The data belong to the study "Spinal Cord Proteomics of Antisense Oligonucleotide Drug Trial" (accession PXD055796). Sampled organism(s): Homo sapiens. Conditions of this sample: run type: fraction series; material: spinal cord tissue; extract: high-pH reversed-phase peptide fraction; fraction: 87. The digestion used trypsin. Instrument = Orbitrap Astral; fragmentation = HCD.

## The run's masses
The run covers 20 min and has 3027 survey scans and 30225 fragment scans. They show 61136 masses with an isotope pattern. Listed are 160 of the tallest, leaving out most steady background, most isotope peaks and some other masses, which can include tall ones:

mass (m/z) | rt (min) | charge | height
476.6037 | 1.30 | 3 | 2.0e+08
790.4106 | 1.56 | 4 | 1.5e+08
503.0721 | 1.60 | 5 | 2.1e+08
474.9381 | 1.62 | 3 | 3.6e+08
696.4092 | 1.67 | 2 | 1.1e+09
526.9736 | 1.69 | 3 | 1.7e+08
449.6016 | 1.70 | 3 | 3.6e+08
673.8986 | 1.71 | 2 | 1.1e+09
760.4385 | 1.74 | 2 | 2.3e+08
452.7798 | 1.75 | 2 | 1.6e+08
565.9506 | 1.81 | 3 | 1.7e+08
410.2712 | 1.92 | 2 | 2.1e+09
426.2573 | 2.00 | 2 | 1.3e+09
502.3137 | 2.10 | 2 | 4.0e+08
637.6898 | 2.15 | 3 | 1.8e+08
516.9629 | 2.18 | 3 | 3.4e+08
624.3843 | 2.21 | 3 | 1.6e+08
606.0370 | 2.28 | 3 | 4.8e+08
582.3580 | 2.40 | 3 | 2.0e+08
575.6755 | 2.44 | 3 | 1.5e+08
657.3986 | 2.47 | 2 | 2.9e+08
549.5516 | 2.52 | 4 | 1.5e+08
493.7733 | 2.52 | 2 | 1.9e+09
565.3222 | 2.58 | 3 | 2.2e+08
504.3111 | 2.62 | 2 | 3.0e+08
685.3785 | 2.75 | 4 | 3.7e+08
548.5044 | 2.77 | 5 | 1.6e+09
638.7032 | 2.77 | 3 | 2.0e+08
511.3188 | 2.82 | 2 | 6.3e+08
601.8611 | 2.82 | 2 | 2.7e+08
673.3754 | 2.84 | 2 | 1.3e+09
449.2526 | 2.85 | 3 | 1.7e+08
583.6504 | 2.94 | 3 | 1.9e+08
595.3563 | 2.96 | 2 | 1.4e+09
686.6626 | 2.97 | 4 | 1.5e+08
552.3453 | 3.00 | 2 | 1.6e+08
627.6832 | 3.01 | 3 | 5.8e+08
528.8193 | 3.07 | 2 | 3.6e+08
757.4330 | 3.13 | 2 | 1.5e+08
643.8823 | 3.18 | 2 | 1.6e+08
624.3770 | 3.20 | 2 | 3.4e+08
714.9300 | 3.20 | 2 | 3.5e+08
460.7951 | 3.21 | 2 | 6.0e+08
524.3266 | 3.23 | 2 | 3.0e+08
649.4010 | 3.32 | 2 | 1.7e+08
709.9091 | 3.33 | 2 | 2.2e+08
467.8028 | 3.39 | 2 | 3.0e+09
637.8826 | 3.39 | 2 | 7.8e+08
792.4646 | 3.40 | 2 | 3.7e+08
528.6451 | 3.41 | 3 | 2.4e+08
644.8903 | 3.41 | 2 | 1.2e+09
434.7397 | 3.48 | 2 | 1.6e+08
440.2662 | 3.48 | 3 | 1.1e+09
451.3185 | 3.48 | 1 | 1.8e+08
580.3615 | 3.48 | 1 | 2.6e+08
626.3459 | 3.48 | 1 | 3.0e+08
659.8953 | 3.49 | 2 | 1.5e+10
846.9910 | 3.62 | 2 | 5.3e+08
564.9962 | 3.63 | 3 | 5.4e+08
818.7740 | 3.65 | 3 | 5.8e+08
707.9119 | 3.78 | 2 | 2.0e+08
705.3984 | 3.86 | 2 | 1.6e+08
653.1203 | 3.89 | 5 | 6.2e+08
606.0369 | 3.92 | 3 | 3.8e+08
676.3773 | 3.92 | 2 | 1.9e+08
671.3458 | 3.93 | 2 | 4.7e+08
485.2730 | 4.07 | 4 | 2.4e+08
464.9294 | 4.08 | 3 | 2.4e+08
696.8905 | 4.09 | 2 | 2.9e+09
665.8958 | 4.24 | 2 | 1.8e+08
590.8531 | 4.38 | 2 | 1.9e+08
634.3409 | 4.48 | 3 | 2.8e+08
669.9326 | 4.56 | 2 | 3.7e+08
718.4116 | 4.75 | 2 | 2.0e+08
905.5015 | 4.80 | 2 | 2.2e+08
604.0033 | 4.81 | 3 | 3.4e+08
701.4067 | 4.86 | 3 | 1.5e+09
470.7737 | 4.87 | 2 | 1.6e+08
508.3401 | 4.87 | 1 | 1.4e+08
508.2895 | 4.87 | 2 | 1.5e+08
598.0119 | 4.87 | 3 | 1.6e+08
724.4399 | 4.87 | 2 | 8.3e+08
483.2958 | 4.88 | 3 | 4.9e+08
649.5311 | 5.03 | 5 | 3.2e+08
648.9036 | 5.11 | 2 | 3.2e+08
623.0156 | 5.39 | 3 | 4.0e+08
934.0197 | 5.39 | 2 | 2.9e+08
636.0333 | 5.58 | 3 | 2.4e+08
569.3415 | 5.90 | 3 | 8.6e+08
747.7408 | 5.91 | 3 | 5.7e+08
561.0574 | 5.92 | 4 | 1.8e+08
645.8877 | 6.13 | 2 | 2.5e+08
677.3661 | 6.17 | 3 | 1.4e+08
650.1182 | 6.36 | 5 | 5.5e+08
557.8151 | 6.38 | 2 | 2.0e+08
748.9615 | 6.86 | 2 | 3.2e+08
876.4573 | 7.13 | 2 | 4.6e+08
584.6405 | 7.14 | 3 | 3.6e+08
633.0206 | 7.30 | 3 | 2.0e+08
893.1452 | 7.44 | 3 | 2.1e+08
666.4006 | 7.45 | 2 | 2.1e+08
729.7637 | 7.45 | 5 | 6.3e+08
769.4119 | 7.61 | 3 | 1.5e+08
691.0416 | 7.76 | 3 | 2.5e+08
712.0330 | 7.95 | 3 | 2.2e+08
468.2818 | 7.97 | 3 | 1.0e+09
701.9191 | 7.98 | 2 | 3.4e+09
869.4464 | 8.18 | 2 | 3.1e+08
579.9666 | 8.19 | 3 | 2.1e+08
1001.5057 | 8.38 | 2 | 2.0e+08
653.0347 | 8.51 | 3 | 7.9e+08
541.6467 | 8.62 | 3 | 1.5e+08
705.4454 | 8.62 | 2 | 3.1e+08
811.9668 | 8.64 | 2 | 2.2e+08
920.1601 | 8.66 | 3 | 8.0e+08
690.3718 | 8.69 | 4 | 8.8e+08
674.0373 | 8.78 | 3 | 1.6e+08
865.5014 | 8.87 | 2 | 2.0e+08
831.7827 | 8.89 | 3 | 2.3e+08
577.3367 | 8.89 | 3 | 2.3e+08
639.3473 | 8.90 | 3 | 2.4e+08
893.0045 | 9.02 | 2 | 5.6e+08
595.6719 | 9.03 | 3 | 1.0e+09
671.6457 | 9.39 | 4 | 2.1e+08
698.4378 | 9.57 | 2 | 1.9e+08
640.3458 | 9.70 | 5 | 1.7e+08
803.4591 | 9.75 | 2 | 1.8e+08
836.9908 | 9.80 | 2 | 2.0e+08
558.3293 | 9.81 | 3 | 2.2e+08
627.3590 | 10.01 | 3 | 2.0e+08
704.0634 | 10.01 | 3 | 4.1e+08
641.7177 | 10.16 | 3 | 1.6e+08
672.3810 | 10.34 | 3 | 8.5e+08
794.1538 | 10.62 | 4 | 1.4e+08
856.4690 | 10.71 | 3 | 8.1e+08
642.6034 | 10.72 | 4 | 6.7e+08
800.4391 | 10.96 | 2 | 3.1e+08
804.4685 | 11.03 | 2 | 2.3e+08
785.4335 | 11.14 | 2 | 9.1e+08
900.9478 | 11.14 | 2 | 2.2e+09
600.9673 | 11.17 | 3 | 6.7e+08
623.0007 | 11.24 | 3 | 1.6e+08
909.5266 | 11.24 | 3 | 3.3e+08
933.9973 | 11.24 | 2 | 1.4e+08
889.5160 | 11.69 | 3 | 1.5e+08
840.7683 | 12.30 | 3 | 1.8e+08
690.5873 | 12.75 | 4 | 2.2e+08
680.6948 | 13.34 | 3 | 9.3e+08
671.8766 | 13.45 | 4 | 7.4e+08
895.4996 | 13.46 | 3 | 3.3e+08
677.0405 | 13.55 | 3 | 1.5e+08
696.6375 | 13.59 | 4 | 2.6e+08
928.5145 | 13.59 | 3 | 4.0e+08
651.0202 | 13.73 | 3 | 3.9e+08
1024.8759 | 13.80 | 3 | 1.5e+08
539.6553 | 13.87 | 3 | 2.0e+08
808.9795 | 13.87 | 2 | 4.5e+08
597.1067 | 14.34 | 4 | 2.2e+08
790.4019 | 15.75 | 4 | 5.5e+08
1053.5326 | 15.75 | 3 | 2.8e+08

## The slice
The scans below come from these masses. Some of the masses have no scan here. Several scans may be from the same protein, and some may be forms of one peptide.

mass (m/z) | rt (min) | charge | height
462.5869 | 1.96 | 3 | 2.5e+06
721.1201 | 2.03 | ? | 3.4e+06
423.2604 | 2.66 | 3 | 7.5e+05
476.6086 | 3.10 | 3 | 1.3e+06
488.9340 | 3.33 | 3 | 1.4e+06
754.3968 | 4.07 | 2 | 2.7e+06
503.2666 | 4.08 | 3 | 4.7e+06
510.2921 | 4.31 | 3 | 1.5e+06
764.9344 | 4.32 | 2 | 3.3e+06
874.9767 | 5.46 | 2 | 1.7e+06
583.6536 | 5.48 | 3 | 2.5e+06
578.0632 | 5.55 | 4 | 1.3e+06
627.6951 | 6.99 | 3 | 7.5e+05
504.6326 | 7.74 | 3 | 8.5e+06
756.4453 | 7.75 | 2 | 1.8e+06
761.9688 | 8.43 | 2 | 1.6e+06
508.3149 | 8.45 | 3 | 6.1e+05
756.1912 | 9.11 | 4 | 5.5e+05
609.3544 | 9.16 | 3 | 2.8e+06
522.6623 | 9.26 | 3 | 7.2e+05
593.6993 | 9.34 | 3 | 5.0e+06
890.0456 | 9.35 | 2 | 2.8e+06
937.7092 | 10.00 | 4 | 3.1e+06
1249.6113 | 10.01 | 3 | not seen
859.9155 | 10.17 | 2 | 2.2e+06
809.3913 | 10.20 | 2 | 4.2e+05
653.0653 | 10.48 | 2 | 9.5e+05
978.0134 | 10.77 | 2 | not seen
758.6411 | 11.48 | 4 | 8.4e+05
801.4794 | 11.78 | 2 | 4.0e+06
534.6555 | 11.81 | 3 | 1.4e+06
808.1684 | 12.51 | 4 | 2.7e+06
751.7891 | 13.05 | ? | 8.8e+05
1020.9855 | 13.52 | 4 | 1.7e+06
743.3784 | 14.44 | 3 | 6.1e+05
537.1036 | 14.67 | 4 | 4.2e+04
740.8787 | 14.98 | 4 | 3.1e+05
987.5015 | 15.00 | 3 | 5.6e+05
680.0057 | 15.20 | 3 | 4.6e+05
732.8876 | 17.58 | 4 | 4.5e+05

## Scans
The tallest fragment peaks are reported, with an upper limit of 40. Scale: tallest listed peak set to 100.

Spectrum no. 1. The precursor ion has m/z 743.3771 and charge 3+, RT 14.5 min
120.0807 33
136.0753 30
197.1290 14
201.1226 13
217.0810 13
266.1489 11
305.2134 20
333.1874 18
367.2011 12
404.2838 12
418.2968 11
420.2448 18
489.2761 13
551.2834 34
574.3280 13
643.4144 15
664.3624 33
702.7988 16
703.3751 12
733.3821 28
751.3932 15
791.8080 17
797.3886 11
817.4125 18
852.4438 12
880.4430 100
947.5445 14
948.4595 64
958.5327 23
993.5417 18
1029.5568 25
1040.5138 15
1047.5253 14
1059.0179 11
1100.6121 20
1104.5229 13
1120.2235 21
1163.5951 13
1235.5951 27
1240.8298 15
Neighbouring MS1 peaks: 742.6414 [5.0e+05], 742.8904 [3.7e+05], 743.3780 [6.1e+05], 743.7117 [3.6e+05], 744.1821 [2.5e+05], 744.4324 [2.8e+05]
Candidate sequences:
* (tmtpro)-DMLSELSTVMNEQITGR (almost certain)
Source protein: Dedicator of cytokinesis protein 10 (DOCK10, Q96BY6)
Peak annotations: 333.1874 = y3; 574.3280 = y5; 703.3751 = y6; 817.4125 = y7; 948.4595 = y8; 1047.5253 = y9; 1235.5951 = y11; 420.2448 = b1; 551.2834 = b2; 664.3624 = b3; 751.3932 = b4; 880.4430 = b5; 993.5417 = b6; 733.3821 = b4-H2O; 1163.5951 = b8-H2O; 852.4438 = a5; 201.1226 = internal LS; 217.0810 = internal SE; 305.2134 = cleaved tag

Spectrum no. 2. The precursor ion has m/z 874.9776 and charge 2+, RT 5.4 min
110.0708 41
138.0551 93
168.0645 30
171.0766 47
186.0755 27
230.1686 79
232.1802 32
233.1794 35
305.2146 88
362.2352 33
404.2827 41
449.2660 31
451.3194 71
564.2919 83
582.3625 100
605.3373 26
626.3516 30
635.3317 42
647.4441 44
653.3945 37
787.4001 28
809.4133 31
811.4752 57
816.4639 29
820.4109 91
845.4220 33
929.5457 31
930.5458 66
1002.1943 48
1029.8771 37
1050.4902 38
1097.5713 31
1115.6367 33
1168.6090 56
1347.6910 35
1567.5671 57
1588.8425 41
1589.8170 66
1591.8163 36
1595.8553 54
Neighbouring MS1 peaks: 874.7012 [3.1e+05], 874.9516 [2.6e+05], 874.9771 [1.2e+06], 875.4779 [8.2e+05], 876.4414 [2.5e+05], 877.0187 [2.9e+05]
Candidate sequences:
* (tmtpro)-GSDAGQLYAMK(tmtpro) (almost certain)
Source protein: Ribosomal protein S6 kinase alpha-2 (RPS6KA2, Q15349)
Peak annotations: 451.3194 = y1; 582.3625 = y2; 653.3945 = y3; 816.4639 = y4; 929.5457 = y5; 362.2352 = b1; 449.2660 = b2; 564.2919 = b3; 635.3317 = b4; 820.4109 = b6; 305.2146 = cleaved tag

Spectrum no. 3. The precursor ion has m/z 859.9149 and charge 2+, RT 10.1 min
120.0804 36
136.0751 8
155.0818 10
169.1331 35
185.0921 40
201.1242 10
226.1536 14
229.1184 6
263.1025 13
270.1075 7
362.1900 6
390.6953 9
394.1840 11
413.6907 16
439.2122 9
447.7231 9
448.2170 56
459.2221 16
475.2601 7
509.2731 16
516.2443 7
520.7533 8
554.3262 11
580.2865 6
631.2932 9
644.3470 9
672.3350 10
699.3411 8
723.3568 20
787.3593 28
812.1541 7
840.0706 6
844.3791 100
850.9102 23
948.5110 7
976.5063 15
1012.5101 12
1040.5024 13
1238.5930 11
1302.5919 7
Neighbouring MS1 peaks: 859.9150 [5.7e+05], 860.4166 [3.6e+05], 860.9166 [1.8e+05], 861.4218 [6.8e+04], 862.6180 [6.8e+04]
Candidate sequences:
* (tmtpro)-GM(ox)YDGPVYEVPAT (about even)
Source protein: Dihydropyrimidinase-related protein 1 (CRMP1, Q14194), if the peptide is right
Peak annotations: 509.2731 = b2; 672.3350 = b3; 787.3593 = b4; 844.3791 = b5; 1040.5024 = b7; 723.3568 = b4-CH4SO; 976.5063 = b7-CH4SO; 644.3470 = a3; 1012.5101 = a7; 850.9102 = prec-H2O²⁺; 270.1075 = internal DGP; 136.0751 = Y immonium

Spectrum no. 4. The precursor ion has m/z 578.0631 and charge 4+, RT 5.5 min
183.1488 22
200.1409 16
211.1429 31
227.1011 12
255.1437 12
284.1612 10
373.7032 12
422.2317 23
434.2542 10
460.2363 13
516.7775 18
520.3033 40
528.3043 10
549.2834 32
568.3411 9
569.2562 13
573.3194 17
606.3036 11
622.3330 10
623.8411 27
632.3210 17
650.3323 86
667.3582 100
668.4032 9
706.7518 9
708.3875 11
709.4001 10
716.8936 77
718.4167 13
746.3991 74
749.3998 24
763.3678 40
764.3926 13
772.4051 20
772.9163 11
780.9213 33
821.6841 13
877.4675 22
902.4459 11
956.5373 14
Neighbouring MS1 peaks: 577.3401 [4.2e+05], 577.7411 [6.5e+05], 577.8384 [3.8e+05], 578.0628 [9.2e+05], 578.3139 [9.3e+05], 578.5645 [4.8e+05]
Candidate sequences:
* (tmtpro)-EDTVQVSTLLRPPHC(cam)PR (almost certain)
Source protein: Peptidyl-prolyl cis-trans isomerase FKBP10 (FKBP10, Q96AY3)
Peak annotations: 569.2562 = y4; 763.3678 = y6; 460.2363 = y7²⁺; 516.7775 = y8²⁺; 573.3194 = y9²⁺; 623.8411 = y10²⁺; 667.3582 = y11²⁺; 716.8936 = y12²⁺; 780.9213 = y13²⁺; 434.2542 = b1; 549.2834 = b2; 650.3323 = b3; 749.3998 = b4; 877.4675 = b5; 255.1437 = y2-NH3; 902.4459 = y7-NH3; 708.3875 = y12-NH3²⁺; 772.4051 = y13-NH3²⁺; 632.3210 = b3-H2O; 622.3330 = a3

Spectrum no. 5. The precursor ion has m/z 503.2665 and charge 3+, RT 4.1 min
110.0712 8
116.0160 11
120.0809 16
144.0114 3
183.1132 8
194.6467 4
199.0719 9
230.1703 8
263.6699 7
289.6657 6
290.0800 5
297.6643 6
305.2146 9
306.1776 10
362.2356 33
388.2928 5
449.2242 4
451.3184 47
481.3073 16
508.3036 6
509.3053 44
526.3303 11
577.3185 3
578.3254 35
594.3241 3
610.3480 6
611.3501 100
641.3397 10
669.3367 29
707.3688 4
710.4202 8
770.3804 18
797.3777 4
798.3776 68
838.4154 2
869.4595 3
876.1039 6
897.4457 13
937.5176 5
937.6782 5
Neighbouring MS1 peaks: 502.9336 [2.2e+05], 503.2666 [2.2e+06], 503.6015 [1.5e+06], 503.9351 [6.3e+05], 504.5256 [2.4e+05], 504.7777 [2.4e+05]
Candidate sequences:
* (tmtpro)-GFC(cam)EVC(cam)K(tmtpro) (almost certain)
Source protein: Prosaposin (PSAP, P07602)
Peak annotations: 451.3184 = y1; 611.3501 = y2; 306.1776 = y2²⁺; 710.4202 = y3; 362.2356 = b1; 509.3053 = b2; 669.3367 = b3; 798.3776 = b4; 897.4457 = b5; 594.3241 = y2-NH3; 297.6643 = y2-NH3²⁺; 481.3073 = a2; 641.3397 = a3; 770.3804 = a4; 290.0800 = internal C(cam)E; 120.0809 = F immonium; 305.2146 = cleaved tag

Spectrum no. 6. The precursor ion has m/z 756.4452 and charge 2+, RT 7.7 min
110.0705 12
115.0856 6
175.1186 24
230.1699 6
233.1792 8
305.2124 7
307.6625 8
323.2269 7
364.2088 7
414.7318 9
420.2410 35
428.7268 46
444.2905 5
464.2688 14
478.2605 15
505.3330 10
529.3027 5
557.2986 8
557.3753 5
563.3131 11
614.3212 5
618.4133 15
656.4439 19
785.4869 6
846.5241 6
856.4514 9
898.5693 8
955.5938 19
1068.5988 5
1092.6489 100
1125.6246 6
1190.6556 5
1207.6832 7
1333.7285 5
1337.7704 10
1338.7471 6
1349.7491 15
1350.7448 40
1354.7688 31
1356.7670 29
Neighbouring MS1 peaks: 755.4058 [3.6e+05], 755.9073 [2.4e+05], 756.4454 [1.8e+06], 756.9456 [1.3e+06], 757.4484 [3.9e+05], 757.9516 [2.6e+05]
Candidate sequences:
* (tmtpro)-DHGLEVLGLVR (almost certain)
Source protein: Tudor-interacting repair regulator protein (NUDT16L1, Q9BRJ7) (or a close relative)
Peak annotations: 175.1186 = y1; 444.2905 = y4; 557.3753 = y5; 656.4439 = y6; 785.4869 = y7; 898.5693 = y8; 955.5938 = y9; 1092.6489 = y10; 420.2410 = b1; 557.2986 = b2; 614.3212 = b3; 856.4514 = b5; 428.7268 = b5²⁺; 478.2605 = b6²⁺; 1068.5988 = b7; 1125.6246 = b8; 563.3131 = b8²⁺; 1337.7704 = b10; 529.3027 = a2; 110.0705 = H immonium; 305.2124 = cleaved tag

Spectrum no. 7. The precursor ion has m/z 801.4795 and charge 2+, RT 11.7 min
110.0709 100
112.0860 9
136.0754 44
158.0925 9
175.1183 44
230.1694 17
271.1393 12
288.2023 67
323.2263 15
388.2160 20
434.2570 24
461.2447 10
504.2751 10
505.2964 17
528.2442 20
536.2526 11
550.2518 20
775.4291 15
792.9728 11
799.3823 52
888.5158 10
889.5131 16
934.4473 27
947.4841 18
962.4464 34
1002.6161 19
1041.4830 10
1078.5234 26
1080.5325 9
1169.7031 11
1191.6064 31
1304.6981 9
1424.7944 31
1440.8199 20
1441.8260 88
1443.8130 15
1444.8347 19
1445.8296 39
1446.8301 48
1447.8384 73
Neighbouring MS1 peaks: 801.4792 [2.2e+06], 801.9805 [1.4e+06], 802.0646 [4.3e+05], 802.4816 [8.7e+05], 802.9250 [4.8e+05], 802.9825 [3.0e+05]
Candidate sequences:
* (tmtpro)-EAAQALLLAELR (almost certain)
Source protein: WD repeat-containing protein 7 (WDR7, Q9Y4E6)
Peak annotations: 175.1183 = y1; 288.2023 = y2; 434.2570 = b1; 505.2964 = b2; 775.4291 = b5; 888.5158 = b6; 158.0925 = y1-NH3; 792.9728 = prec-NH3²⁺; 112.0860 = R-NH3 immonium

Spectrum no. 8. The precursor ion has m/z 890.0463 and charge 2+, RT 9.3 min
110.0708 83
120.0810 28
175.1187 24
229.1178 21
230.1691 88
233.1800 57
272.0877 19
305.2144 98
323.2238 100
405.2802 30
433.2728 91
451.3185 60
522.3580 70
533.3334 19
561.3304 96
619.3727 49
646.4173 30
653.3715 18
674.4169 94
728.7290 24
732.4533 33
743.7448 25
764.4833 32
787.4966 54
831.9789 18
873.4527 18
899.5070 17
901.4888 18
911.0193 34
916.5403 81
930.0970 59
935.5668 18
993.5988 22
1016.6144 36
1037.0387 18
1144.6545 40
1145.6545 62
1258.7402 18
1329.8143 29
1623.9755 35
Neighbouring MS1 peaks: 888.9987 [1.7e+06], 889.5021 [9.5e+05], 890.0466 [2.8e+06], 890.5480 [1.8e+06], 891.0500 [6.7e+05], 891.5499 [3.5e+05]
Candidate sequences:
* (tmtpro)-QQLIEVEIAK(tmtpro) (almost certain)
Source protein: Microtubule cross-linking factor 3 (MTCL3, Q5TF21)
Peak annotations: 451.3185 = y1; 522.3580 = y2; 764.4833 = y4; 433.2728 = b1; 561.3304 = b2; 674.4169 = b3; 787.4966 = b4; 916.5403 = b5; 1144.6545 = b7; 899.5070 = b5-NH3; 405.2802 = a1; 533.3334 = a2; 646.4173 = a3; 229.1178 = internal EV; 305.2144 = cleaved tag

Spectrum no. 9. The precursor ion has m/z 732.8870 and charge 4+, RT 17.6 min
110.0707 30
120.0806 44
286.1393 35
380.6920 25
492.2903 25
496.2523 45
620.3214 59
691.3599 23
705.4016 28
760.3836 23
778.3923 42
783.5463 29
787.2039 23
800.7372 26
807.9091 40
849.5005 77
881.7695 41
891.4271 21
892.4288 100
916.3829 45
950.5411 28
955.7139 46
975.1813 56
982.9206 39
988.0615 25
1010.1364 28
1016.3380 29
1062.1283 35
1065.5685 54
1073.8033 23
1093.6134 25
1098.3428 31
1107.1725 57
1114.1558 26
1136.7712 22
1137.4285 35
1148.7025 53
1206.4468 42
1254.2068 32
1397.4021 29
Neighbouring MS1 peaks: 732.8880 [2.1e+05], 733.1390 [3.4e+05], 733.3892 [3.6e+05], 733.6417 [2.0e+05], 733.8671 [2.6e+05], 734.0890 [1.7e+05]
Candidate sequences:
* (tmtpro)-DAEASNVLVGEVDFLDTPFIAFVR (highly likely)
Source protein: Electrogenic sodium bicarbonate cotransporter 1 (SLC4A4, Q9Y6R1)
Peak annotations: 492.2903 = y4; 849.5005 = y7; 950.5411 = y8; 1065.5685 = y9; 620.3214 = b3; 691.3599 = b4; 778.3923 = b5; 892.4288 = b6; 760.3836 = b5-H2O; 286.1393 = internal VGE; 120.0806 = F immonium

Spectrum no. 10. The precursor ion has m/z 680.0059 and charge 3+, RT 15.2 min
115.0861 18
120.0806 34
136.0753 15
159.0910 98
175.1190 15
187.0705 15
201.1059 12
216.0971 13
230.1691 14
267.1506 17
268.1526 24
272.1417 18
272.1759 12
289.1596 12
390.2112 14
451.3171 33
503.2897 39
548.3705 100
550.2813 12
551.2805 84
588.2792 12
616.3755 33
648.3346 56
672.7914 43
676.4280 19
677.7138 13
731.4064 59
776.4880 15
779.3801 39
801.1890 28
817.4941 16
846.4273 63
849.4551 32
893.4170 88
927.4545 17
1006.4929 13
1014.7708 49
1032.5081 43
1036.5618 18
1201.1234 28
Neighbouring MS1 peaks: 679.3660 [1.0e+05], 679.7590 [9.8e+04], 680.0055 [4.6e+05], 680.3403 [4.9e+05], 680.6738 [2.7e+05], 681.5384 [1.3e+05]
Candidate sequences:
* (tmtpro)-MDPMNIWDDIITNR (almost certain)
Source protein: DNA-dependent protein kinase catalytic subunit (PRKDC, P78527)
Peak annotations: 175.1190 = y1; 289.1596 = y2; 390.2112 = y3; 503.2897 = y4; 616.3755 = y5; 731.4064 = y6; 846.4273 = y7; 1032.5081 = y8; 551.2805 = b2; 648.3346 = b3; 779.3801 = b4; 893.4170 = b5; 1006.4929 = b6; 216.0971 = internal TN; 159.0910 = W immonium

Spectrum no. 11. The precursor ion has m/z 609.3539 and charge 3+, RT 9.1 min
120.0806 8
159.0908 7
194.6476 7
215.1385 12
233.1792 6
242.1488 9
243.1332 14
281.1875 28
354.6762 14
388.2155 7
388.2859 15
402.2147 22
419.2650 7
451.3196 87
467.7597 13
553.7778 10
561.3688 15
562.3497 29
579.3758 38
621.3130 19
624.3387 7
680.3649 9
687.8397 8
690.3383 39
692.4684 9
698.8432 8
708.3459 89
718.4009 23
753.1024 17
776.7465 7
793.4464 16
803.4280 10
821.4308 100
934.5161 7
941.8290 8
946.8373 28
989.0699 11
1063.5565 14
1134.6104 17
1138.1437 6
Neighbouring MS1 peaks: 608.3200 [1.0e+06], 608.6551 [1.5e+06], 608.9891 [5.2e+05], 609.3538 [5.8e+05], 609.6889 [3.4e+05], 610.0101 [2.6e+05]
Candidate sequences:
* (tmtpro)-NSDSILEAIQK(tmtpro) (almost certain)
Source protein: NADH dehydrogenase [ubiquinone] flavoprotein 2, mitochondrial (NDUFV2, P19404)
Peak annotations: 451.3196 = y1; 579.3758 = y2; 692.4684 = y3; 419.2650 = b1; 621.3130 = b3; 708.3459 = b4; 821.4308 = b5; 934.5161 = b6; 1063.5565 = b7; 1134.6104 = b8; 561.3688 = y2-H2O; 562.3497 = y2-NH3; 690.3383 = b4-H2O; 803.4280 = b5-H2O; 215.1385 = internal LE-CO; 242.1488 = internal IQ; 243.1332 = internal LE

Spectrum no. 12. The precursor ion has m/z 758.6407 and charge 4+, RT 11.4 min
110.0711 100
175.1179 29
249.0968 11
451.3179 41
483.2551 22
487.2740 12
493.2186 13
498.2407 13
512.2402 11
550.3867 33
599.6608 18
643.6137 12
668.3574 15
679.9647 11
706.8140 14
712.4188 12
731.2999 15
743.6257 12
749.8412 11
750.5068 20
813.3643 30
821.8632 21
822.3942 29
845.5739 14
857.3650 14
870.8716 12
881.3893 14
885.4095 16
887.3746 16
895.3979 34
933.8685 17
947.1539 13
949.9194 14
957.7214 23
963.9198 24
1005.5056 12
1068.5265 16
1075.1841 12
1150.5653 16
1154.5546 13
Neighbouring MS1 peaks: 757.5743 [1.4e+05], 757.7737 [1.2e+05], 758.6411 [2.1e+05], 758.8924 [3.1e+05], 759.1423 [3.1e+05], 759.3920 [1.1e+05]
Candidate sequences:
* (tmtpro)-FTDC(cam)GHFQN(deam)TEFHELITVVK(tmtpro) (more likely than not)
* (tmtpro)-FTDC(cam)GHFQ(deam)NTEFHELITVVK(tmtpro) (less likely)
The fragments leave the site open.
Source protein: Serine hydrolase RBBP9 (RBBP9, O75884)
Peak annotations (best match): 451.3179 = y1; 550.3867 = y2; 750.5068 = y4; 668.3574 = b3; 885.4095 = b5; 706.8140 = b9²⁺; 821.8632 = b11²⁺; 895.3979 = b12²⁺; 963.9198 = b13²⁺; 845.5739 = y5-H2O; 110.0711 = H immonium

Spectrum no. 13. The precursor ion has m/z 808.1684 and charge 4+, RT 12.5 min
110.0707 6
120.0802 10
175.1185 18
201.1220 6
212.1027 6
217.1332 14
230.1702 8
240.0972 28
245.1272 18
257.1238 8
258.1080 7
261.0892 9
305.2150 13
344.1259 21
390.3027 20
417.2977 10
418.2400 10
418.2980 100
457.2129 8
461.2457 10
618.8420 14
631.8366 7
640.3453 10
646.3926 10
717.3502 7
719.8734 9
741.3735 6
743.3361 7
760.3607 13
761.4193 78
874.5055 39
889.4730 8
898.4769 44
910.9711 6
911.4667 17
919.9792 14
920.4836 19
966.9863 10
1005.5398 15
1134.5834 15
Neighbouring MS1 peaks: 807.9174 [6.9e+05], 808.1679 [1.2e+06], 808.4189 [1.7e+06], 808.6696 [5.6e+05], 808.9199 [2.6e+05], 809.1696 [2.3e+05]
Candidate sequences:
* (tmtpro)-IPMDIMEQQ(deam)PFLSDSK(tmtpro)PSDRER as its M+1 isotope (about even)
* (tmtpro)-IPMDIMEQ(deam)QPFLSDSK(tmtpro)PSDRER as its M+1 isotope (less likely)
* (tmtpro)-IPMDIMEQQPFLSDSK(tmtpro)PSDRER as its M+2 isotope (less likely)
Deamidation and a 13C precursor both add about 1 Da.
Source protein: Electrogenic sodium bicarbonate cotransporter 1 (SLC4A4, Q9Y6R1)
Peak annotations (best match): 175.1185 = y1; 418.2980 = b1; 646.3926 = b3; 761.4193 = b4; 874.5055 = b5; 1005.5398 = b6; 1134.5834 = b7; 910.9711 = y13-NH3²⁺; 390.3027 = a1; 201.1220 = internal LS; 217.1332 = internal PF-CO; 240.0972 = internal EQ-H2O; 245.1272 = internal PF; 258.1080 = internal EQ; 261.0892 = internal ME; 344.1259 = internal PMD; 457.2129 = internal PMDI; 120.0802 = F immonium; 305.2150 = cleaved tag; 911.4667 = y13-NH3²⁺ M+1

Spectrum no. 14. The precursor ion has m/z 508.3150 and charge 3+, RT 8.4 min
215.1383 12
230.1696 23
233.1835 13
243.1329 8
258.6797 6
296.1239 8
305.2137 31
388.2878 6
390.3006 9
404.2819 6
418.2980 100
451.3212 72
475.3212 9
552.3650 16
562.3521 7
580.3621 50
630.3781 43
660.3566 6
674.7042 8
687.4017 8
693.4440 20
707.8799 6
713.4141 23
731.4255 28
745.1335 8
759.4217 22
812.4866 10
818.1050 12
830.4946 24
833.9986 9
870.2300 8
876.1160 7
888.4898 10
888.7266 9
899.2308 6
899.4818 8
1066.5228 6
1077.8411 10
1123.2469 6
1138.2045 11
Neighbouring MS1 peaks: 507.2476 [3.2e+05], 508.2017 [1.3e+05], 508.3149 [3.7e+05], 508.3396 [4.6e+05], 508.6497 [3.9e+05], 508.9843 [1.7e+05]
Candidate sequences:
* (tmtpro)-IPDTVLEK(tmtpro) (almost certain)
Source protein: DNA-dependent protein kinase catalytic subunit (PRKDC, P78527)
Peak annotations: 451.3212 = y1; 580.3621 = y2; 693.4440 = y3; 418.2980 = b1; 630.3781 = b3; 731.4255 = b4; 830.4946 = b5; 562.3521 = y2-H2O; 713.4141 = b4-H2O; 812.4866 = b5-H2O; 390.3006 = a1; 215.1383 = internal LE-CO; 243.1329 = internal LE; 305.2137 = cleaved tag

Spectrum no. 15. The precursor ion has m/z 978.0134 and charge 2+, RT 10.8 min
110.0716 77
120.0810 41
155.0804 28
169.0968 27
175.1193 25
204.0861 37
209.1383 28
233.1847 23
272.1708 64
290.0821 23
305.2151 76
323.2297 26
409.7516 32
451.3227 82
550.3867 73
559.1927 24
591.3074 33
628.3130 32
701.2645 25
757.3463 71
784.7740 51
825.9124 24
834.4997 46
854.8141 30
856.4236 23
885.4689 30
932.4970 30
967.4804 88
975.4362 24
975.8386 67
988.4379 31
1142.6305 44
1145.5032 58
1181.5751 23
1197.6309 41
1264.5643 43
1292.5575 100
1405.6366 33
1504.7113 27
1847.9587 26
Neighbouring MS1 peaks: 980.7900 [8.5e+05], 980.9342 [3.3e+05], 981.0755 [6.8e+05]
Candidate sequences:
* (tmtpro)-YC(cam)EVC(cam)EFLVK(tmtpro) (almost certain)
Source protein: Prosaposin (PSAP, P07602)
Peak annotations: 451.3227 = y1; 550.3867 = y2; 628.3130 = b2; 757.3463 = b3; 856.4236 = b4; 1145.5032 = b6; 1292.5575 = b7; 1405.6366 = b8; 1504.7113 = b9; 1264.5643 = a7; 120.0810 = F immonium; 305.2151 = cleaved tag

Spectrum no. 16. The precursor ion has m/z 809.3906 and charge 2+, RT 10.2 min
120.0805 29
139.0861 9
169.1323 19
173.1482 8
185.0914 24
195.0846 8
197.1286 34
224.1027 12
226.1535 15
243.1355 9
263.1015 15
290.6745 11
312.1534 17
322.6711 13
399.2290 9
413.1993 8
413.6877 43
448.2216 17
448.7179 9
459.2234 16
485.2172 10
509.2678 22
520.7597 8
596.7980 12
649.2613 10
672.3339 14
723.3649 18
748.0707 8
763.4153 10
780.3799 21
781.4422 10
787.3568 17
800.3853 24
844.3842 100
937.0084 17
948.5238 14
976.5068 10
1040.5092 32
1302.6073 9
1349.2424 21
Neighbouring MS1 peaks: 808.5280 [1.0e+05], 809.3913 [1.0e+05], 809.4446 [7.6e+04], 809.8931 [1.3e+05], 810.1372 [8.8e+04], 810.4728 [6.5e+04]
Candidate sequences:
* (tmtpro)-GM(ox)YDGPVYEVPA (about even)
Source protein: Dihydropyrimidinase-related protein 1 (CRMP1, Q14194), if the peptide is right
Peak annotations: 509.2678 = b2; 672.3339 = b3; 787.3568 = b4; 844.3842 = b5; 1040.5092 = b7; 723.3649 = b4-CH4SO; 780.3799 = b5-CH4SO; 976.5068 = b7-CH4SO; 800.3853 = prec-H2O²⁺

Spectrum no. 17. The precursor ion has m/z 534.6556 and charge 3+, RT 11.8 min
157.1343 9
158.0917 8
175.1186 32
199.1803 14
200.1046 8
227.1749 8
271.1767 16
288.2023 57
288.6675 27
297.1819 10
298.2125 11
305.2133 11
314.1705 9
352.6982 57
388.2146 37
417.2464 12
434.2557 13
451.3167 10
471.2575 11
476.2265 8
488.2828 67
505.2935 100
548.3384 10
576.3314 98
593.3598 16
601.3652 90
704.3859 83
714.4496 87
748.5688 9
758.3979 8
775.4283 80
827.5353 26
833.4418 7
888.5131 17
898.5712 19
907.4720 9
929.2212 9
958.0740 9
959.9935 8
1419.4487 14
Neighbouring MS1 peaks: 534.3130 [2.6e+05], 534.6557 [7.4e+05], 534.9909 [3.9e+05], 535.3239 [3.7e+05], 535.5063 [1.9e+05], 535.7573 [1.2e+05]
The same neutral mass as scan 7, at another charge and at about the same time. Shared peaks include scan 7's b1, b2, b5, b6, y1 and y2.
Candidate sequences:
* (tmtpro)-EAAQALLLAELR (almost certain)
Source protein: WD repeat-containing protein 7 (WDR7, Q9Y4E6)
Peak annotations: 175.1186 = y1; 288.2023 = y2; 417.2464 = y3; 488.2828 = y4; 601.3652 = y5; 714.4496 = y6; 827.5353 = y7; 898.5712 = y8; 434.2557 = b1; 505.2935 = b2; 576.3314 = b3; 704.3859 = b4; 775.4283 = b5; 888.5131 = b6; 158.0917 = y1-NH3; 271.1767 = y2-NH3; 471.2575 = y4-NH3; 758.3979 = b5-NH3; 548.3384 = a3; 199.1803 = internal LL-CO; 200.1046 = internal AQ; 227.1749 = internal LL; 298.2125 = internal ALL; 314.1705 = internal LAE; 305.2133 = cleaved tag

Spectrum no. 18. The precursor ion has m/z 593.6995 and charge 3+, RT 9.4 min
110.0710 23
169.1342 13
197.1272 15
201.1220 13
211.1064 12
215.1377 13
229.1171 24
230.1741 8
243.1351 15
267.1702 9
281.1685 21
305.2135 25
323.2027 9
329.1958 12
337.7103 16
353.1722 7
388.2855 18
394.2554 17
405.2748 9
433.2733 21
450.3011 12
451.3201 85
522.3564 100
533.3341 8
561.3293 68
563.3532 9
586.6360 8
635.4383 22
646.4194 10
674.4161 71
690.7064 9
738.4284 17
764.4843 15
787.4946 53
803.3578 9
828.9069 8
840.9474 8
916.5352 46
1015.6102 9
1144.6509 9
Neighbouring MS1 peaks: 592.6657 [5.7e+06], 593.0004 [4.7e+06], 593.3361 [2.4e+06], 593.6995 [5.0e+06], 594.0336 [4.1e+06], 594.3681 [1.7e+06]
The same neutral mass as scan 8, at another charge and at about the same time. The peaks in common include scan 8's b2, b3, b4, b5, b7, y1, y2 and y4.
Candidate sequences:
* (tmtpro)-QQLIEVEIAK(tmtpro) (almost certain)
Source protein: Microtubule cross-linking factor 3 (MTCL3, Q5TF21)
Peak annotations: 451.3201 = y1; 522.3564 = y2; 635.4383 = y3; 764.4843 = y4; 433.2733 = b1; 561.3293 = b2; 674.4161 = b3; 787.4946 = b4; 916.5352 = b5; 1015.6102 = b6; 1144.6509 = b7; 405.2748 = a1; 533.3341 = a2; 646.4194 = a3; 201.1220 = internal EV-CO; 211.1064 = internal EV-H2O; 215.1377 = internal IE-CO; 229.1171 = internal EV; 243.1351 = internal IE; 305.2135 = cleaved tag

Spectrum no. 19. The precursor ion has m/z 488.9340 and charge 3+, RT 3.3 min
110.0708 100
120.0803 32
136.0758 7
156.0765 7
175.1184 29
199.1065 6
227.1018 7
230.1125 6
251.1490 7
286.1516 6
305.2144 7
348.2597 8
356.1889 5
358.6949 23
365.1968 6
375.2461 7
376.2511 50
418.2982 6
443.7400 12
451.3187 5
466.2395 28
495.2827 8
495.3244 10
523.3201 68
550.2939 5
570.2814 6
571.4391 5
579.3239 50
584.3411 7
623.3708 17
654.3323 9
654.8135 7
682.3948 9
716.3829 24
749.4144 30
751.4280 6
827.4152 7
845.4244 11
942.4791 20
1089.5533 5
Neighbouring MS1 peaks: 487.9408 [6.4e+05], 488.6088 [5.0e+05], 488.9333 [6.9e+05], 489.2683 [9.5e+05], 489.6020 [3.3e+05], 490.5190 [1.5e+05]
Candidate sequences:
* (tmtpro)-AFPEHLYQR (almost certain)
Source protein: Dihydropyrimidinase-related protein 1 (CRMP1, Q14194)
Peak annotations: 175.1184 = y1; 466.2395 = y3; 579.3239 = y4; 716.3829 = y5; 358.6949 = y5²⁺; 845.4244 = y6; 942.4791 = y7; 1089.5533 = y8; 376.2511 = b1; 523.3201 = b2; 749.4144 = b4; 443.7400 = b5²⁺; 286.1516 = y2-NH3; 827.4152 = y6-H2O; 348.2597 = a1; 495.3244 = a2; 199.1065 = internal PE-CO; 227.1018 = internal PE; 251.1490 = internal HL; 110.0708 = H immonium; 120.0803 = F immonium; 136.0758 = Y immonium; 305.2144 = cleaved tag

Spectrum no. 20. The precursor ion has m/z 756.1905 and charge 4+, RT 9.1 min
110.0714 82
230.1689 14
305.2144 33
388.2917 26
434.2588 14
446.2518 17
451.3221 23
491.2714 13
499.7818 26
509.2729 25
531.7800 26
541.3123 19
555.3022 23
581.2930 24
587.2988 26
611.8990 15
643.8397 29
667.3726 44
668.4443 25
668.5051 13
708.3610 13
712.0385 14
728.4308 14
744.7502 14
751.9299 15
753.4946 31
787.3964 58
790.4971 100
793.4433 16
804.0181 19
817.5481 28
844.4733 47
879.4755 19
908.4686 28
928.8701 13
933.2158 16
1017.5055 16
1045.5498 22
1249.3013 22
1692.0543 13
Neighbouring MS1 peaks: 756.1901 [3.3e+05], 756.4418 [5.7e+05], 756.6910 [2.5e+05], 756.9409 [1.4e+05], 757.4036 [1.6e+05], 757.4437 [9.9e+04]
Candidate sequences:
* (tmtpro)-EM(ox)IVDHQIETGLLK(tmtpro)PELK(tmtpro) (almost certain)
Source protein: Electrogenic sodium bicarbonate cotransporter 1 (SLC4A4, Q9Y6R1)
Peak annotations: 451.3221 = y1; 790.4971 = y4; 611.8990 = y5²⁺; 668.4443 = y6²⁺; 753.4946 = y8²⁺; 804.0181 = y9²⁺; 434.2588 = b1; 581.2930 = b2; 793.4433 = b4; 908.4686 = b5; 587.2988 = b7²⁺; 643.8397 = b8²⁺; 708.3610 = b9²⁺; 787.3964 = b11²⁺; 744.7502 = b14³⁺; 844.4733 = b5-CH4SO; 751.9299 = prec-NH3⁴⁺; 110.0714 = H immonium; 305.2144 = cleaved tag

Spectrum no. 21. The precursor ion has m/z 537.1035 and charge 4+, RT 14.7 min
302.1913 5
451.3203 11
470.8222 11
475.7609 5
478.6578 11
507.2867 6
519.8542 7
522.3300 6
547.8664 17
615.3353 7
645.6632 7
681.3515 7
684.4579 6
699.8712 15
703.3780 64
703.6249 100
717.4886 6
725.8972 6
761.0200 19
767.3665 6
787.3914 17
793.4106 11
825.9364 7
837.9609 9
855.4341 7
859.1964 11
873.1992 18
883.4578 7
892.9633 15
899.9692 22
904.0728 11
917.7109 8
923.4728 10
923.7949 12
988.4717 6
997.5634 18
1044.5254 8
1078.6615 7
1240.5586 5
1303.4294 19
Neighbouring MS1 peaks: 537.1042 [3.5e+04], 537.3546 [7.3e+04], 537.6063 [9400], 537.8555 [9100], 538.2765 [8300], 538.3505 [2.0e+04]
Candidate sequences:
* (tmtpro)-FLFILLGPK(tmtpro)GK(tmtpro) (highly likely)
Source protein: Electrogenic sodium bicarbonate cotransporter 1 (SLC4A4, Q9Y6R1)
Peak annotations: 451.3203 = y1; 470.8222 = y3²⁺; 547.8664 = y5²⁺; 717.4886 = y8²⁺; 478.6578 = y8³⁺

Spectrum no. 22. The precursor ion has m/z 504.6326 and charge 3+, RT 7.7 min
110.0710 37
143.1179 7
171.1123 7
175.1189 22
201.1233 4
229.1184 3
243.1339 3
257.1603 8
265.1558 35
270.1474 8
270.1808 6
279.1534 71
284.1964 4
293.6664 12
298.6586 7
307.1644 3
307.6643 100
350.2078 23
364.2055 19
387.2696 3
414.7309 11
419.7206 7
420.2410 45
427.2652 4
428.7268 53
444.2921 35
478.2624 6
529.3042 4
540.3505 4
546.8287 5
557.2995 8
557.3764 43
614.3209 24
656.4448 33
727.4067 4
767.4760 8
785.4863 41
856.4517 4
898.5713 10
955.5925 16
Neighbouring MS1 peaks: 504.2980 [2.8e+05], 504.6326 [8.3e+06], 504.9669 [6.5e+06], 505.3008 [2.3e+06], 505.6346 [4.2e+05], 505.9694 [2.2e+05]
Same neutral mass as scan 6, at another charge and at about the same time. Shared peaks include that scan's b6²⁺, y1, y4, y5, y6, y7, y8 and y9.
Candidate sequences:
* (tmtpro)-DHGLEVLGLVR (almost certain)
Source protein: Tudor-interacting repair regulator protein (NUDT16L1, Q9BRJ7) (or a close relative)
Peak annotations: 175.1189 = y1; 387.2696 = y3; 444.2921 = y4; 557.3764 = y5; 656.4448 = y6; 785.4863 = y7; 898.5713 = y8; 955.5925 = y9; 546.8287 = y10²⁺; 420.2410 = b1; 557.2995 = b2; 279.1534 = b2²⁺; 614.3209 = b3; 307.6643 = b3²⁺; 727.4067 = b4; 364.2055 = b4²⁺; 856.4517 = b5; 428.7268 = b5²⁺; 478.2624 = b6²⁺; 257.1603 = y2-NH3; 427.2652 = y4-NH3; 540.3505 = y5-NH3; 767.4760 = y7-H2O; 270.1474 = b2-H2O²⁺; 298.6586 = b3-H2O²⁺; 419.7206 = b5-H2O²⁺; 529.3042 = a2; 143.1179 = internal GL-CO; 171.1123 = internal GL; 201.1233 = internal EV-CO; 229.1184 = internal EV; 243.1339 = internal LE; 270.1808 = internal VLG; 284.1964 = internal LGL; 110.0710 = H immonium

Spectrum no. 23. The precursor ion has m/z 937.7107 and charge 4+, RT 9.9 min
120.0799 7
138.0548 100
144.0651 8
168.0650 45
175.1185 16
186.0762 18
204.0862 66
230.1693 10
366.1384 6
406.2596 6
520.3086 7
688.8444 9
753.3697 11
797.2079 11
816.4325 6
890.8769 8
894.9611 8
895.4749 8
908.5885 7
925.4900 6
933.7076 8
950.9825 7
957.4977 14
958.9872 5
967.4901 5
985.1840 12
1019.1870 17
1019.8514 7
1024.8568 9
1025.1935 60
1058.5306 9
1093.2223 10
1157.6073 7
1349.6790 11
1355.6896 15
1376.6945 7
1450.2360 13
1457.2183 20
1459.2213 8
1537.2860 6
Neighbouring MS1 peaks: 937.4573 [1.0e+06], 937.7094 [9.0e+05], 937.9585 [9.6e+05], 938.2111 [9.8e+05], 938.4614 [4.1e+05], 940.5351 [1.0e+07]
Candidate sequences:
* (tmtpro)-TNSTFVQALVEHVK(tmtpro)EEC(cam)DR plus an N-glycan near 876 Da; its composition is open, taking the precursor as the M+1 isotope peak (highly likely)
Source protein: Prosaposin (PSAP, P07602)
Peak annotations: 175.1185 = y1; 1376.6945 = y8; 688.8444 = y8²⁺; 753.3697 = y9²⁺; 894.9611 = y12²⁺; 958.9872 = y13²⁺; 406.2596 = b1; 520.3086 = b2; 816.4325 = b12²⁺; 138.0548 = oxonium HexNAc fragment; 144.0651 = oxonium HexNAc fragment; 168.0650 = oxonium HexNAc-2H2O; 186.0762 = oxonium HexNAc-H2O; 204.0862 = oxonium HexNAc; 366.1384 = oxonium HexHexNAc; 957.4977 = Y0³⁺; 1025.1935 = Y1³⁺; 1537.2860 = Y1²⁺; 120.0799 = F immonium

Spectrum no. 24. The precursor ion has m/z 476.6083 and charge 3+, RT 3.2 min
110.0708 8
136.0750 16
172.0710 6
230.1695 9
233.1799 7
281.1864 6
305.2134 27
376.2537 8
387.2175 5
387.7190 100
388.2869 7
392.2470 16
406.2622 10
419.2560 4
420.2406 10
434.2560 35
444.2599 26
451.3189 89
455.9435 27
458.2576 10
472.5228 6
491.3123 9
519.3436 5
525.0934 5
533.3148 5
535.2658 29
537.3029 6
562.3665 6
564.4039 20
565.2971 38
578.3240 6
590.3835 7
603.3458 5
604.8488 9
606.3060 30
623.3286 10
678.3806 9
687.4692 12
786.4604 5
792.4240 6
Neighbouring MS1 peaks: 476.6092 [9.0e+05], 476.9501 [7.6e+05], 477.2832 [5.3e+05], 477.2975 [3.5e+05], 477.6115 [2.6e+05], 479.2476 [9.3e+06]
Candidate sequences:
* (tmtpro)-EMLNGQK(tmtpro) (more likely than not)
Source protein: Glycerol-3-phosphate dehydrogenase 1-like protein (GPD1L, Q8N335), if the peptide is right
Peak annotations: 451.3189 = y1; 434.2560 = b1; 565.2971 = b2; 678.3806 = b3; 792.4240 = b4; 406.2622 = a1; 537.3029 = a2; 305.2134 = cleaved tag

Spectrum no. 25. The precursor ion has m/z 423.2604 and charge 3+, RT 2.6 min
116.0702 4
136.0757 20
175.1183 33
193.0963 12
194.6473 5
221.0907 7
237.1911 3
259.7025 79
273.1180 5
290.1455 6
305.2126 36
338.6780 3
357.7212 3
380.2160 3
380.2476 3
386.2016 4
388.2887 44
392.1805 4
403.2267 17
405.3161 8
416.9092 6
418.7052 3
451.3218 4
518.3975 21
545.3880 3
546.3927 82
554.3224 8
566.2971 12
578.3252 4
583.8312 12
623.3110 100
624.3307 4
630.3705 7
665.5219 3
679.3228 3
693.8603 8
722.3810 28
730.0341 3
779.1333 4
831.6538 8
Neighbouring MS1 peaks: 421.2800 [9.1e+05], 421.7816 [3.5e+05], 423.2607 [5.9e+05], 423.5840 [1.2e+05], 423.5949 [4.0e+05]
Candidate sequences:
* K(tmtpro)LVGYLDR (highly likely)
Source protein: Prosaposin (PSAP, P07602)
Peak annotations: 175.1183 = y1; 290.1455 = y2; 403.2267 = y3; 566.2971 = y4; 623.3110 = y5; 722.3810 = y6; 546.3927 = b2; 273.1180 = y2-NH3; 386.2016 = y3-NH3; 405.3161 = a1; 518.3975 = a2; 193.0963 = internal GY-CO; 221.0907 = internal GY; 392.1805 = internal YLD; 136.0757 = Y immonium; 305.2126 = cleaved tag

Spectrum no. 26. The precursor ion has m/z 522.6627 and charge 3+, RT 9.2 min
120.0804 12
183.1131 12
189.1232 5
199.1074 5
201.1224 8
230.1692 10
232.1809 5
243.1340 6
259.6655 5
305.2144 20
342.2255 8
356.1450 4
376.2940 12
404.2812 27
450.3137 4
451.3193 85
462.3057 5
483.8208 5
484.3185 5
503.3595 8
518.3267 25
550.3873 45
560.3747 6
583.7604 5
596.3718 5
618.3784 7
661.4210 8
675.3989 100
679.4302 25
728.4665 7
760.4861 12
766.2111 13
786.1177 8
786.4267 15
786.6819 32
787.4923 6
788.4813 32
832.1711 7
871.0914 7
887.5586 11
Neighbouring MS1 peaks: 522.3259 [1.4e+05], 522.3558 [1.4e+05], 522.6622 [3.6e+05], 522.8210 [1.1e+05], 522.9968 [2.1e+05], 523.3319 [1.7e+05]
Candidate sequences:
* (tmtpro)-IVLEQEVK(tmtpro) (highly likely)
Source protein: Coiled-coil domain-containing protein 146 (CCDC146, Q8IYE0)
Peak annotations: 451.3193 = y1; 550.3873 = y2; 679.4302 = y3; 887.5586 = b5; 661.4210 = y3-H2O; 305.2144 = cleaved tag

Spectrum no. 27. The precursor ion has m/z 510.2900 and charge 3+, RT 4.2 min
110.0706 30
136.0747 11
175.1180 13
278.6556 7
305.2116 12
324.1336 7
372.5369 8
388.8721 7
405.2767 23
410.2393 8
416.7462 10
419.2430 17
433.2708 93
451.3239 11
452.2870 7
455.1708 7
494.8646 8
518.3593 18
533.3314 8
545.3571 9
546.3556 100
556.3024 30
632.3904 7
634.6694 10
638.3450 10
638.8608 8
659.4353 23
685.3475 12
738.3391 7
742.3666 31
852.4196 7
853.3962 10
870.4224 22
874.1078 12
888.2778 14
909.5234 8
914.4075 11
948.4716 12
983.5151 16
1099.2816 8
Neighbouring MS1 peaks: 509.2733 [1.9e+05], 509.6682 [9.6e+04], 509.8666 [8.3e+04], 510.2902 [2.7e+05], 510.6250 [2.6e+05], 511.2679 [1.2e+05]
Candidate sequences:
* (tmtpro)-QLLQGEHMLR (almost certain)
Source protein: WD repeat-containing protein 7 (WDR7, Q9Y4E6)
Peak annotations: 175.1180 = y1; 419.2430 = y3; 556.3024 = y4; 278.6556 = y4²⁺; 685.3475 = y5; 742.3666 = y6; 870.4224 = y7; 983.5151 = y8; 433.2708 = b1; 546.3556 = b2; 659.4353 = b3; 852.4196 = y7-H2O; 853.3962 = y7-NH3; 405.2767 = a1; 518.3593 = a2; 455.1708 = internal GEHM; 110.0706 = H immonium; 305.2116 = cleaved tag

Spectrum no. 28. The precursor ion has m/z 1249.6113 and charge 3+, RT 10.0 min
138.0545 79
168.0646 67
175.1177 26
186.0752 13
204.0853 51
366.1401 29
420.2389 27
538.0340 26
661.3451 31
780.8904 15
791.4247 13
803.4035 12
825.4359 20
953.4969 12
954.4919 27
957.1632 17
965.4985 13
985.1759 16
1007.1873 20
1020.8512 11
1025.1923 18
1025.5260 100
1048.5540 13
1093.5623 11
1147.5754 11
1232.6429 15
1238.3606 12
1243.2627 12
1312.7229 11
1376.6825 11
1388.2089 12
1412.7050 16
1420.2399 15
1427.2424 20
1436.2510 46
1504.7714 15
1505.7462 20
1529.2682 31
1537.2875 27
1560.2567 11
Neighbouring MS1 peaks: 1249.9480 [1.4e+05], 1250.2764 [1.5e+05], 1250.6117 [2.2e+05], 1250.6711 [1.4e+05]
Candidate sequences: no reliable match

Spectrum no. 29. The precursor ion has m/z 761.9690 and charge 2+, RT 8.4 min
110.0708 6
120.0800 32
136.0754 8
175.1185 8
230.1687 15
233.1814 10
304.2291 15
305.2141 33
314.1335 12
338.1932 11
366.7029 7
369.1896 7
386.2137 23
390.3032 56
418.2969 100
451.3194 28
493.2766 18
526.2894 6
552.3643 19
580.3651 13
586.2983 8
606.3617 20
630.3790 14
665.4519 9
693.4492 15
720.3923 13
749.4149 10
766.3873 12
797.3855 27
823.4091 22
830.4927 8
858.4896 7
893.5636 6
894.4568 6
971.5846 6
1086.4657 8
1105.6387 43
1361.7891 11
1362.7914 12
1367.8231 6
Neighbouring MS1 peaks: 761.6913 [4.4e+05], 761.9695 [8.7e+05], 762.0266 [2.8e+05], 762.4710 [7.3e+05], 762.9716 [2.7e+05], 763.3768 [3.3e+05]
The same neutral mass as scan 14, in a different charge state and at about the same time. The peaks in common include that scan's b1, b3, b5, y1, y2 and y3.
Candidate sequences:
* (tmtpro)-IPDTVLEK(tmtpro) (almost certain)
Source protein: DNA-dependent protein kinase catalytic subunit (PRKDC, P78527)
Peak annotations: 451.3194 = y1; 580.3651 = y2; 693.4492 = y3; 893.5636 = y5; 1105.6387 = y7; 418.2969 = b1; 630.3790 = b3; 830.4927 = b5; 390.3032 = a1; 314.1335 = internal PDT; 526.2894 = internal PDTVL; 305.2141 = cleaved tag

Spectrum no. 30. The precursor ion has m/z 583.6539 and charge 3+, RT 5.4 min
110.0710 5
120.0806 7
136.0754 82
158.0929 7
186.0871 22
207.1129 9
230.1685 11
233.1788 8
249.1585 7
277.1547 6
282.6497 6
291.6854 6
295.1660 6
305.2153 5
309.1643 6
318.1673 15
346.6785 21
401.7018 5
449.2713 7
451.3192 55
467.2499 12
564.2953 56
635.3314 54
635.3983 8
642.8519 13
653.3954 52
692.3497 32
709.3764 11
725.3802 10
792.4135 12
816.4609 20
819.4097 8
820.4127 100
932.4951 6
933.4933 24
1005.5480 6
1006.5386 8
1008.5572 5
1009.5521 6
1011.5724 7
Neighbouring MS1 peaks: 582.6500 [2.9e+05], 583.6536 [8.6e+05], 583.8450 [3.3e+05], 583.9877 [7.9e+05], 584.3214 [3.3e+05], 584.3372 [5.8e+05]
Same neutral mass as scan 2, at another charge and at about the same time. The peaks in common include that scan's b2, b3, b4, b6, y1, y3 and y4.
Candidate sequences:
* (tmtpro)-GSDAGQLYAMK(tmtpro) (almost certain)
Source protein: Ribosomal protein S6 kinase alpha-2 (RPS6KA2, Q15349)
Peak annotations: 451.3192 = y1; 291.6854 = y2²⁺; 653.3954 = y3; 816.4609 = y4; 449.2713 = b2; 564.2953 = b3; 635.3314 = b4; 692.3497 = b5; 820.4127 = b6; 933.4933 = b7; 792.4135 = a6; 158.0929 = internal GQ-CO; 186.0871 = internal GQ; 249.1585 = internal LY-CO; 277.1547 = internal LY; 136.0754 = Y immonium; 305.2153 = cleaved tag

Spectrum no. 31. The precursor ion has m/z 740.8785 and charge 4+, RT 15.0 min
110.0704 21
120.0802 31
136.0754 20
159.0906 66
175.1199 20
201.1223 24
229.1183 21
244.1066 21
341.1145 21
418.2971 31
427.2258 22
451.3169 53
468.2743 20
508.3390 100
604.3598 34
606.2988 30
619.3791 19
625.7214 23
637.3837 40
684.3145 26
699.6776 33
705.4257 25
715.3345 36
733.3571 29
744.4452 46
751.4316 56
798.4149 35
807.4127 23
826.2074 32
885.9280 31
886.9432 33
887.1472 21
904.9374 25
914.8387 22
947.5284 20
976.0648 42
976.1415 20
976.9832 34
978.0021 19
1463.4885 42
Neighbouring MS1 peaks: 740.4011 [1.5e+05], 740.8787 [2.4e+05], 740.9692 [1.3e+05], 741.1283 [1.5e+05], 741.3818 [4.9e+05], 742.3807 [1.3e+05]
Candidate sequences:
* (tmtpro)-LADFWGNNNEILSGLDMEEGK(tmtpro) (highly likely)
Source protein: Transport and Golgi organization protein 2 homolog (TANGO2, Q6ICL3)
Peak annotations: 451.3169 = y1; 508.3390 = y2; 637.3837 = y3; 418.2971 = b1; 604.3598 = b3; 751.4316 = b4; 619.3791 = y3-H2O; 120.0802 = F immonium; 159.0906 = W immonium

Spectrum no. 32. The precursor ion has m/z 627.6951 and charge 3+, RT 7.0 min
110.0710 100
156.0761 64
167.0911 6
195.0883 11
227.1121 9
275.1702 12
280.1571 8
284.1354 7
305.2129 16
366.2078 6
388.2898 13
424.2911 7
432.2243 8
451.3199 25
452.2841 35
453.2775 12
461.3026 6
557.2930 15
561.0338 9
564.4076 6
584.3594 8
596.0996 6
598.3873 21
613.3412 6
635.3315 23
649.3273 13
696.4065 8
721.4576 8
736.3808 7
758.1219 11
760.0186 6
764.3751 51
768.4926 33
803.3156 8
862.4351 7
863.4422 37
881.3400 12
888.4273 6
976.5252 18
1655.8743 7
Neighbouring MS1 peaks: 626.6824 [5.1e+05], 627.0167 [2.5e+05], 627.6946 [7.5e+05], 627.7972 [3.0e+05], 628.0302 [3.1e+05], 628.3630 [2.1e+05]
Candidate sequences:
* (tmtpro)-TNDEVIHGIFK(tmtpro) (almost certain)
Source protein: Transportin-3 (TNPO3, Q9Y5L0)
Peak annotations: 451.3199 = y1; 598.3873 = y2; 768.4926 = y4; 453.2775 = y5²⁺; 635.3315 = b3; 764.3751 = b4; 863.4422 = b5; 976.5252 = b6; 557.2930 = b7²⁺; 736.3808 = a4; 167.0911 = internal HG-CO; 195.0883 = internal HG; 110.0710 = H immonium; 305.2129 = cleaved tag

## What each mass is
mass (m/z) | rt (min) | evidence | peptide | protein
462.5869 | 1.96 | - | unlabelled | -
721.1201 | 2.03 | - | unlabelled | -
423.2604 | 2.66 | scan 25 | K(tmtpro)LVGYLDR | PSAP
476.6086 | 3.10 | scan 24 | (tmtpro)-EMLNGQK(tmtpro) (uncertain) | GPD1L, if the peptide is right
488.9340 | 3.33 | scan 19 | (tmtpro)-AFPEHLYQR | CRMP1
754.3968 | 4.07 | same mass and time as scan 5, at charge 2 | (tmtpro)-GFC(cam)EVC(cam)K(tmtpro) | PSAP
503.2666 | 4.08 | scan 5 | (tmtpro)-GFC(cam)EVC(cam)K(tmtpro) | PSAP
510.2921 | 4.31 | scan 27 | (tmtpro)-QLLQGEHMLR | WDR7
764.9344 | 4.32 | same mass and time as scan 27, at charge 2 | (tmtpro)-QLLQGEHMLR | WDR7
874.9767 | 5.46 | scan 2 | (tmtpro)-GSDAGQLYAMK(tmtpro) | RPS6KA2
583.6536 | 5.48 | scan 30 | (tmtpro)-GSDAGQLYAMK(tmtpro) | RPS6KA2
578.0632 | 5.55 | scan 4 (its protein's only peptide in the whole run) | (tmtpro)-EDTVQVSTLLRPPHC(cam)PR | FKBP10 (rests on one peptide)
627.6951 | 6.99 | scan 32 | (tmtpro)-TNDEVIHGIFK(tmtpro) | TNPO3
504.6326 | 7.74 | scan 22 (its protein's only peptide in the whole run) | (tmtpro)-DHGLEVLGLVR | NUDT16L1 (or a close relative) (rests on one peptide)
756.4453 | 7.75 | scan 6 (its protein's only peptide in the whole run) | (tmtpro)-DHGLEVLGLVR | NUDT16L1 (or a close relative) (rests on one peptide)
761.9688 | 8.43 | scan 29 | (tmtpro)-IPDTVLEK(tmtpro) | PRKDC
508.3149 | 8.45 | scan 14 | (tmtpro)-IPDTVLEK(tmtpro) | PRKDC
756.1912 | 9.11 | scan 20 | (tmtpro)-EM(ox)IVDHQIETGLLK(tmtpro)PELK(tmtpro) | SLC4A4
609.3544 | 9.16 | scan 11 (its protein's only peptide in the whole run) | (tmtpro)-NSDSILEAIQK(tmtpro) | NDUFV2 (rests on one peptide)
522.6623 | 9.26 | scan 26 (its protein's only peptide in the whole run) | (tmtpro)-IVLEQEVK(tmtpro) | CCDC146 (rests on one peptide)
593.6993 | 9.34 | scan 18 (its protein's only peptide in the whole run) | (tmtpro)-QQLIEVEIAK(tmtpro) | MTCL3 (rests on one peptide)
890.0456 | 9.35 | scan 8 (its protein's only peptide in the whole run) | (tmtpro)-QQLIEVEIAK(tmtpro) | MTCL3 (rests on one peptide)
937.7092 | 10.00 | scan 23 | (tmtpro)-TNSTFVQALVEHVK(tmtpro)EEC(cam)DR with an N-glycan of about 876 Da, composition not settled, taking the precursor as the M+1 isotope peak | PSAP
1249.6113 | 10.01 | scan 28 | unlabelled | -
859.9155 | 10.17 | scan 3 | (tmtpro)-GM(ox)YDGPVYEVPAT (uncertain) | CRMP1, if the peptide is right
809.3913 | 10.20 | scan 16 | (tmtpro)-GM(ox)YDGPVYEVPA (only a guess) | CRMP1, if the peptide is right
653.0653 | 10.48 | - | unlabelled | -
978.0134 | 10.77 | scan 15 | (tmtpro)-YC(cam)EVC(cam)EFLVK(tmtpro) | PSAP
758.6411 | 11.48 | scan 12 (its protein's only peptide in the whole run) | (tmtpro)-FTDC(cam)GHFQN(deam)TEFHELITVVK(tmtpro) (site uncertain) | RBBP9 (rests on one peptide)
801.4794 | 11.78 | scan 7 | (tmtpro)-EAAQALLLAELR | WDR7
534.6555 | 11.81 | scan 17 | (tmtpro)-EAAQALLLAELR | WDR7
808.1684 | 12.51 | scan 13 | (tmtpro)-IPMDIMEQQ(deam)PFLSDSK(tmtpro)PSDRER as its M+1 isotope (uncertain) | SLC4A4
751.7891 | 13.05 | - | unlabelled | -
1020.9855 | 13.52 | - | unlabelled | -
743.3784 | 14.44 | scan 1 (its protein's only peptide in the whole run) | (tmtpro)-DMLSELSTVMNEQITGR | DOCK10 (rests on one peptide)
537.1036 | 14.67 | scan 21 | (tmtpro)-FLFILLGPK(tmtpro)GK(tmtpro) | SLC4A4
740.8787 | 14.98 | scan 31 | (tmtpro)-LADFWGNNNEILSGLDMEEGK(tmtpro) | TANGO2
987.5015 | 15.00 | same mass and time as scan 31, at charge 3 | (tmtpro)-LADFWGNNNEILSGLDMEEGK(tmtpro) | TANGO2
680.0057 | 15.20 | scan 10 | (tmtpro)-MDPMNIWDDIITNR | PRKDC
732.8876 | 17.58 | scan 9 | (tmtpro)-DAEASNVLVGEVDFLDTPFIAFVR | SLC4A4

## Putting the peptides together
- Scans 5, 15, 23 and 25: 4 peptides of Prosaposin (PSAP, P07602). These scans cover residues 214-232, 314-323 and 407-421 of its 524 residues.
- Scans 7, 17 and 27: 2 peptides of WD repeat-containing protein 7 (WDR7, Q9Y4E6). These scans cover residues 442-451 and 1025-1036 of its 1490 residues.
- Scans 9, 13, 20 and 21: 4 peptides of Electrogenic sodium bicarbonate cotransporter 1 (SLC4A4, Q9Y6R1). These scans cover residues 184-201, 281-304, 323-333 and 1047-1068 of its 1079 residues.
- Scans 10, 14 and 29: 2 peptides of DNA-dependent protein kinase catalytic subunit (PRKDC, P78527). These scans cover residues 166-173 and 3173-3186 of its 4128 residues.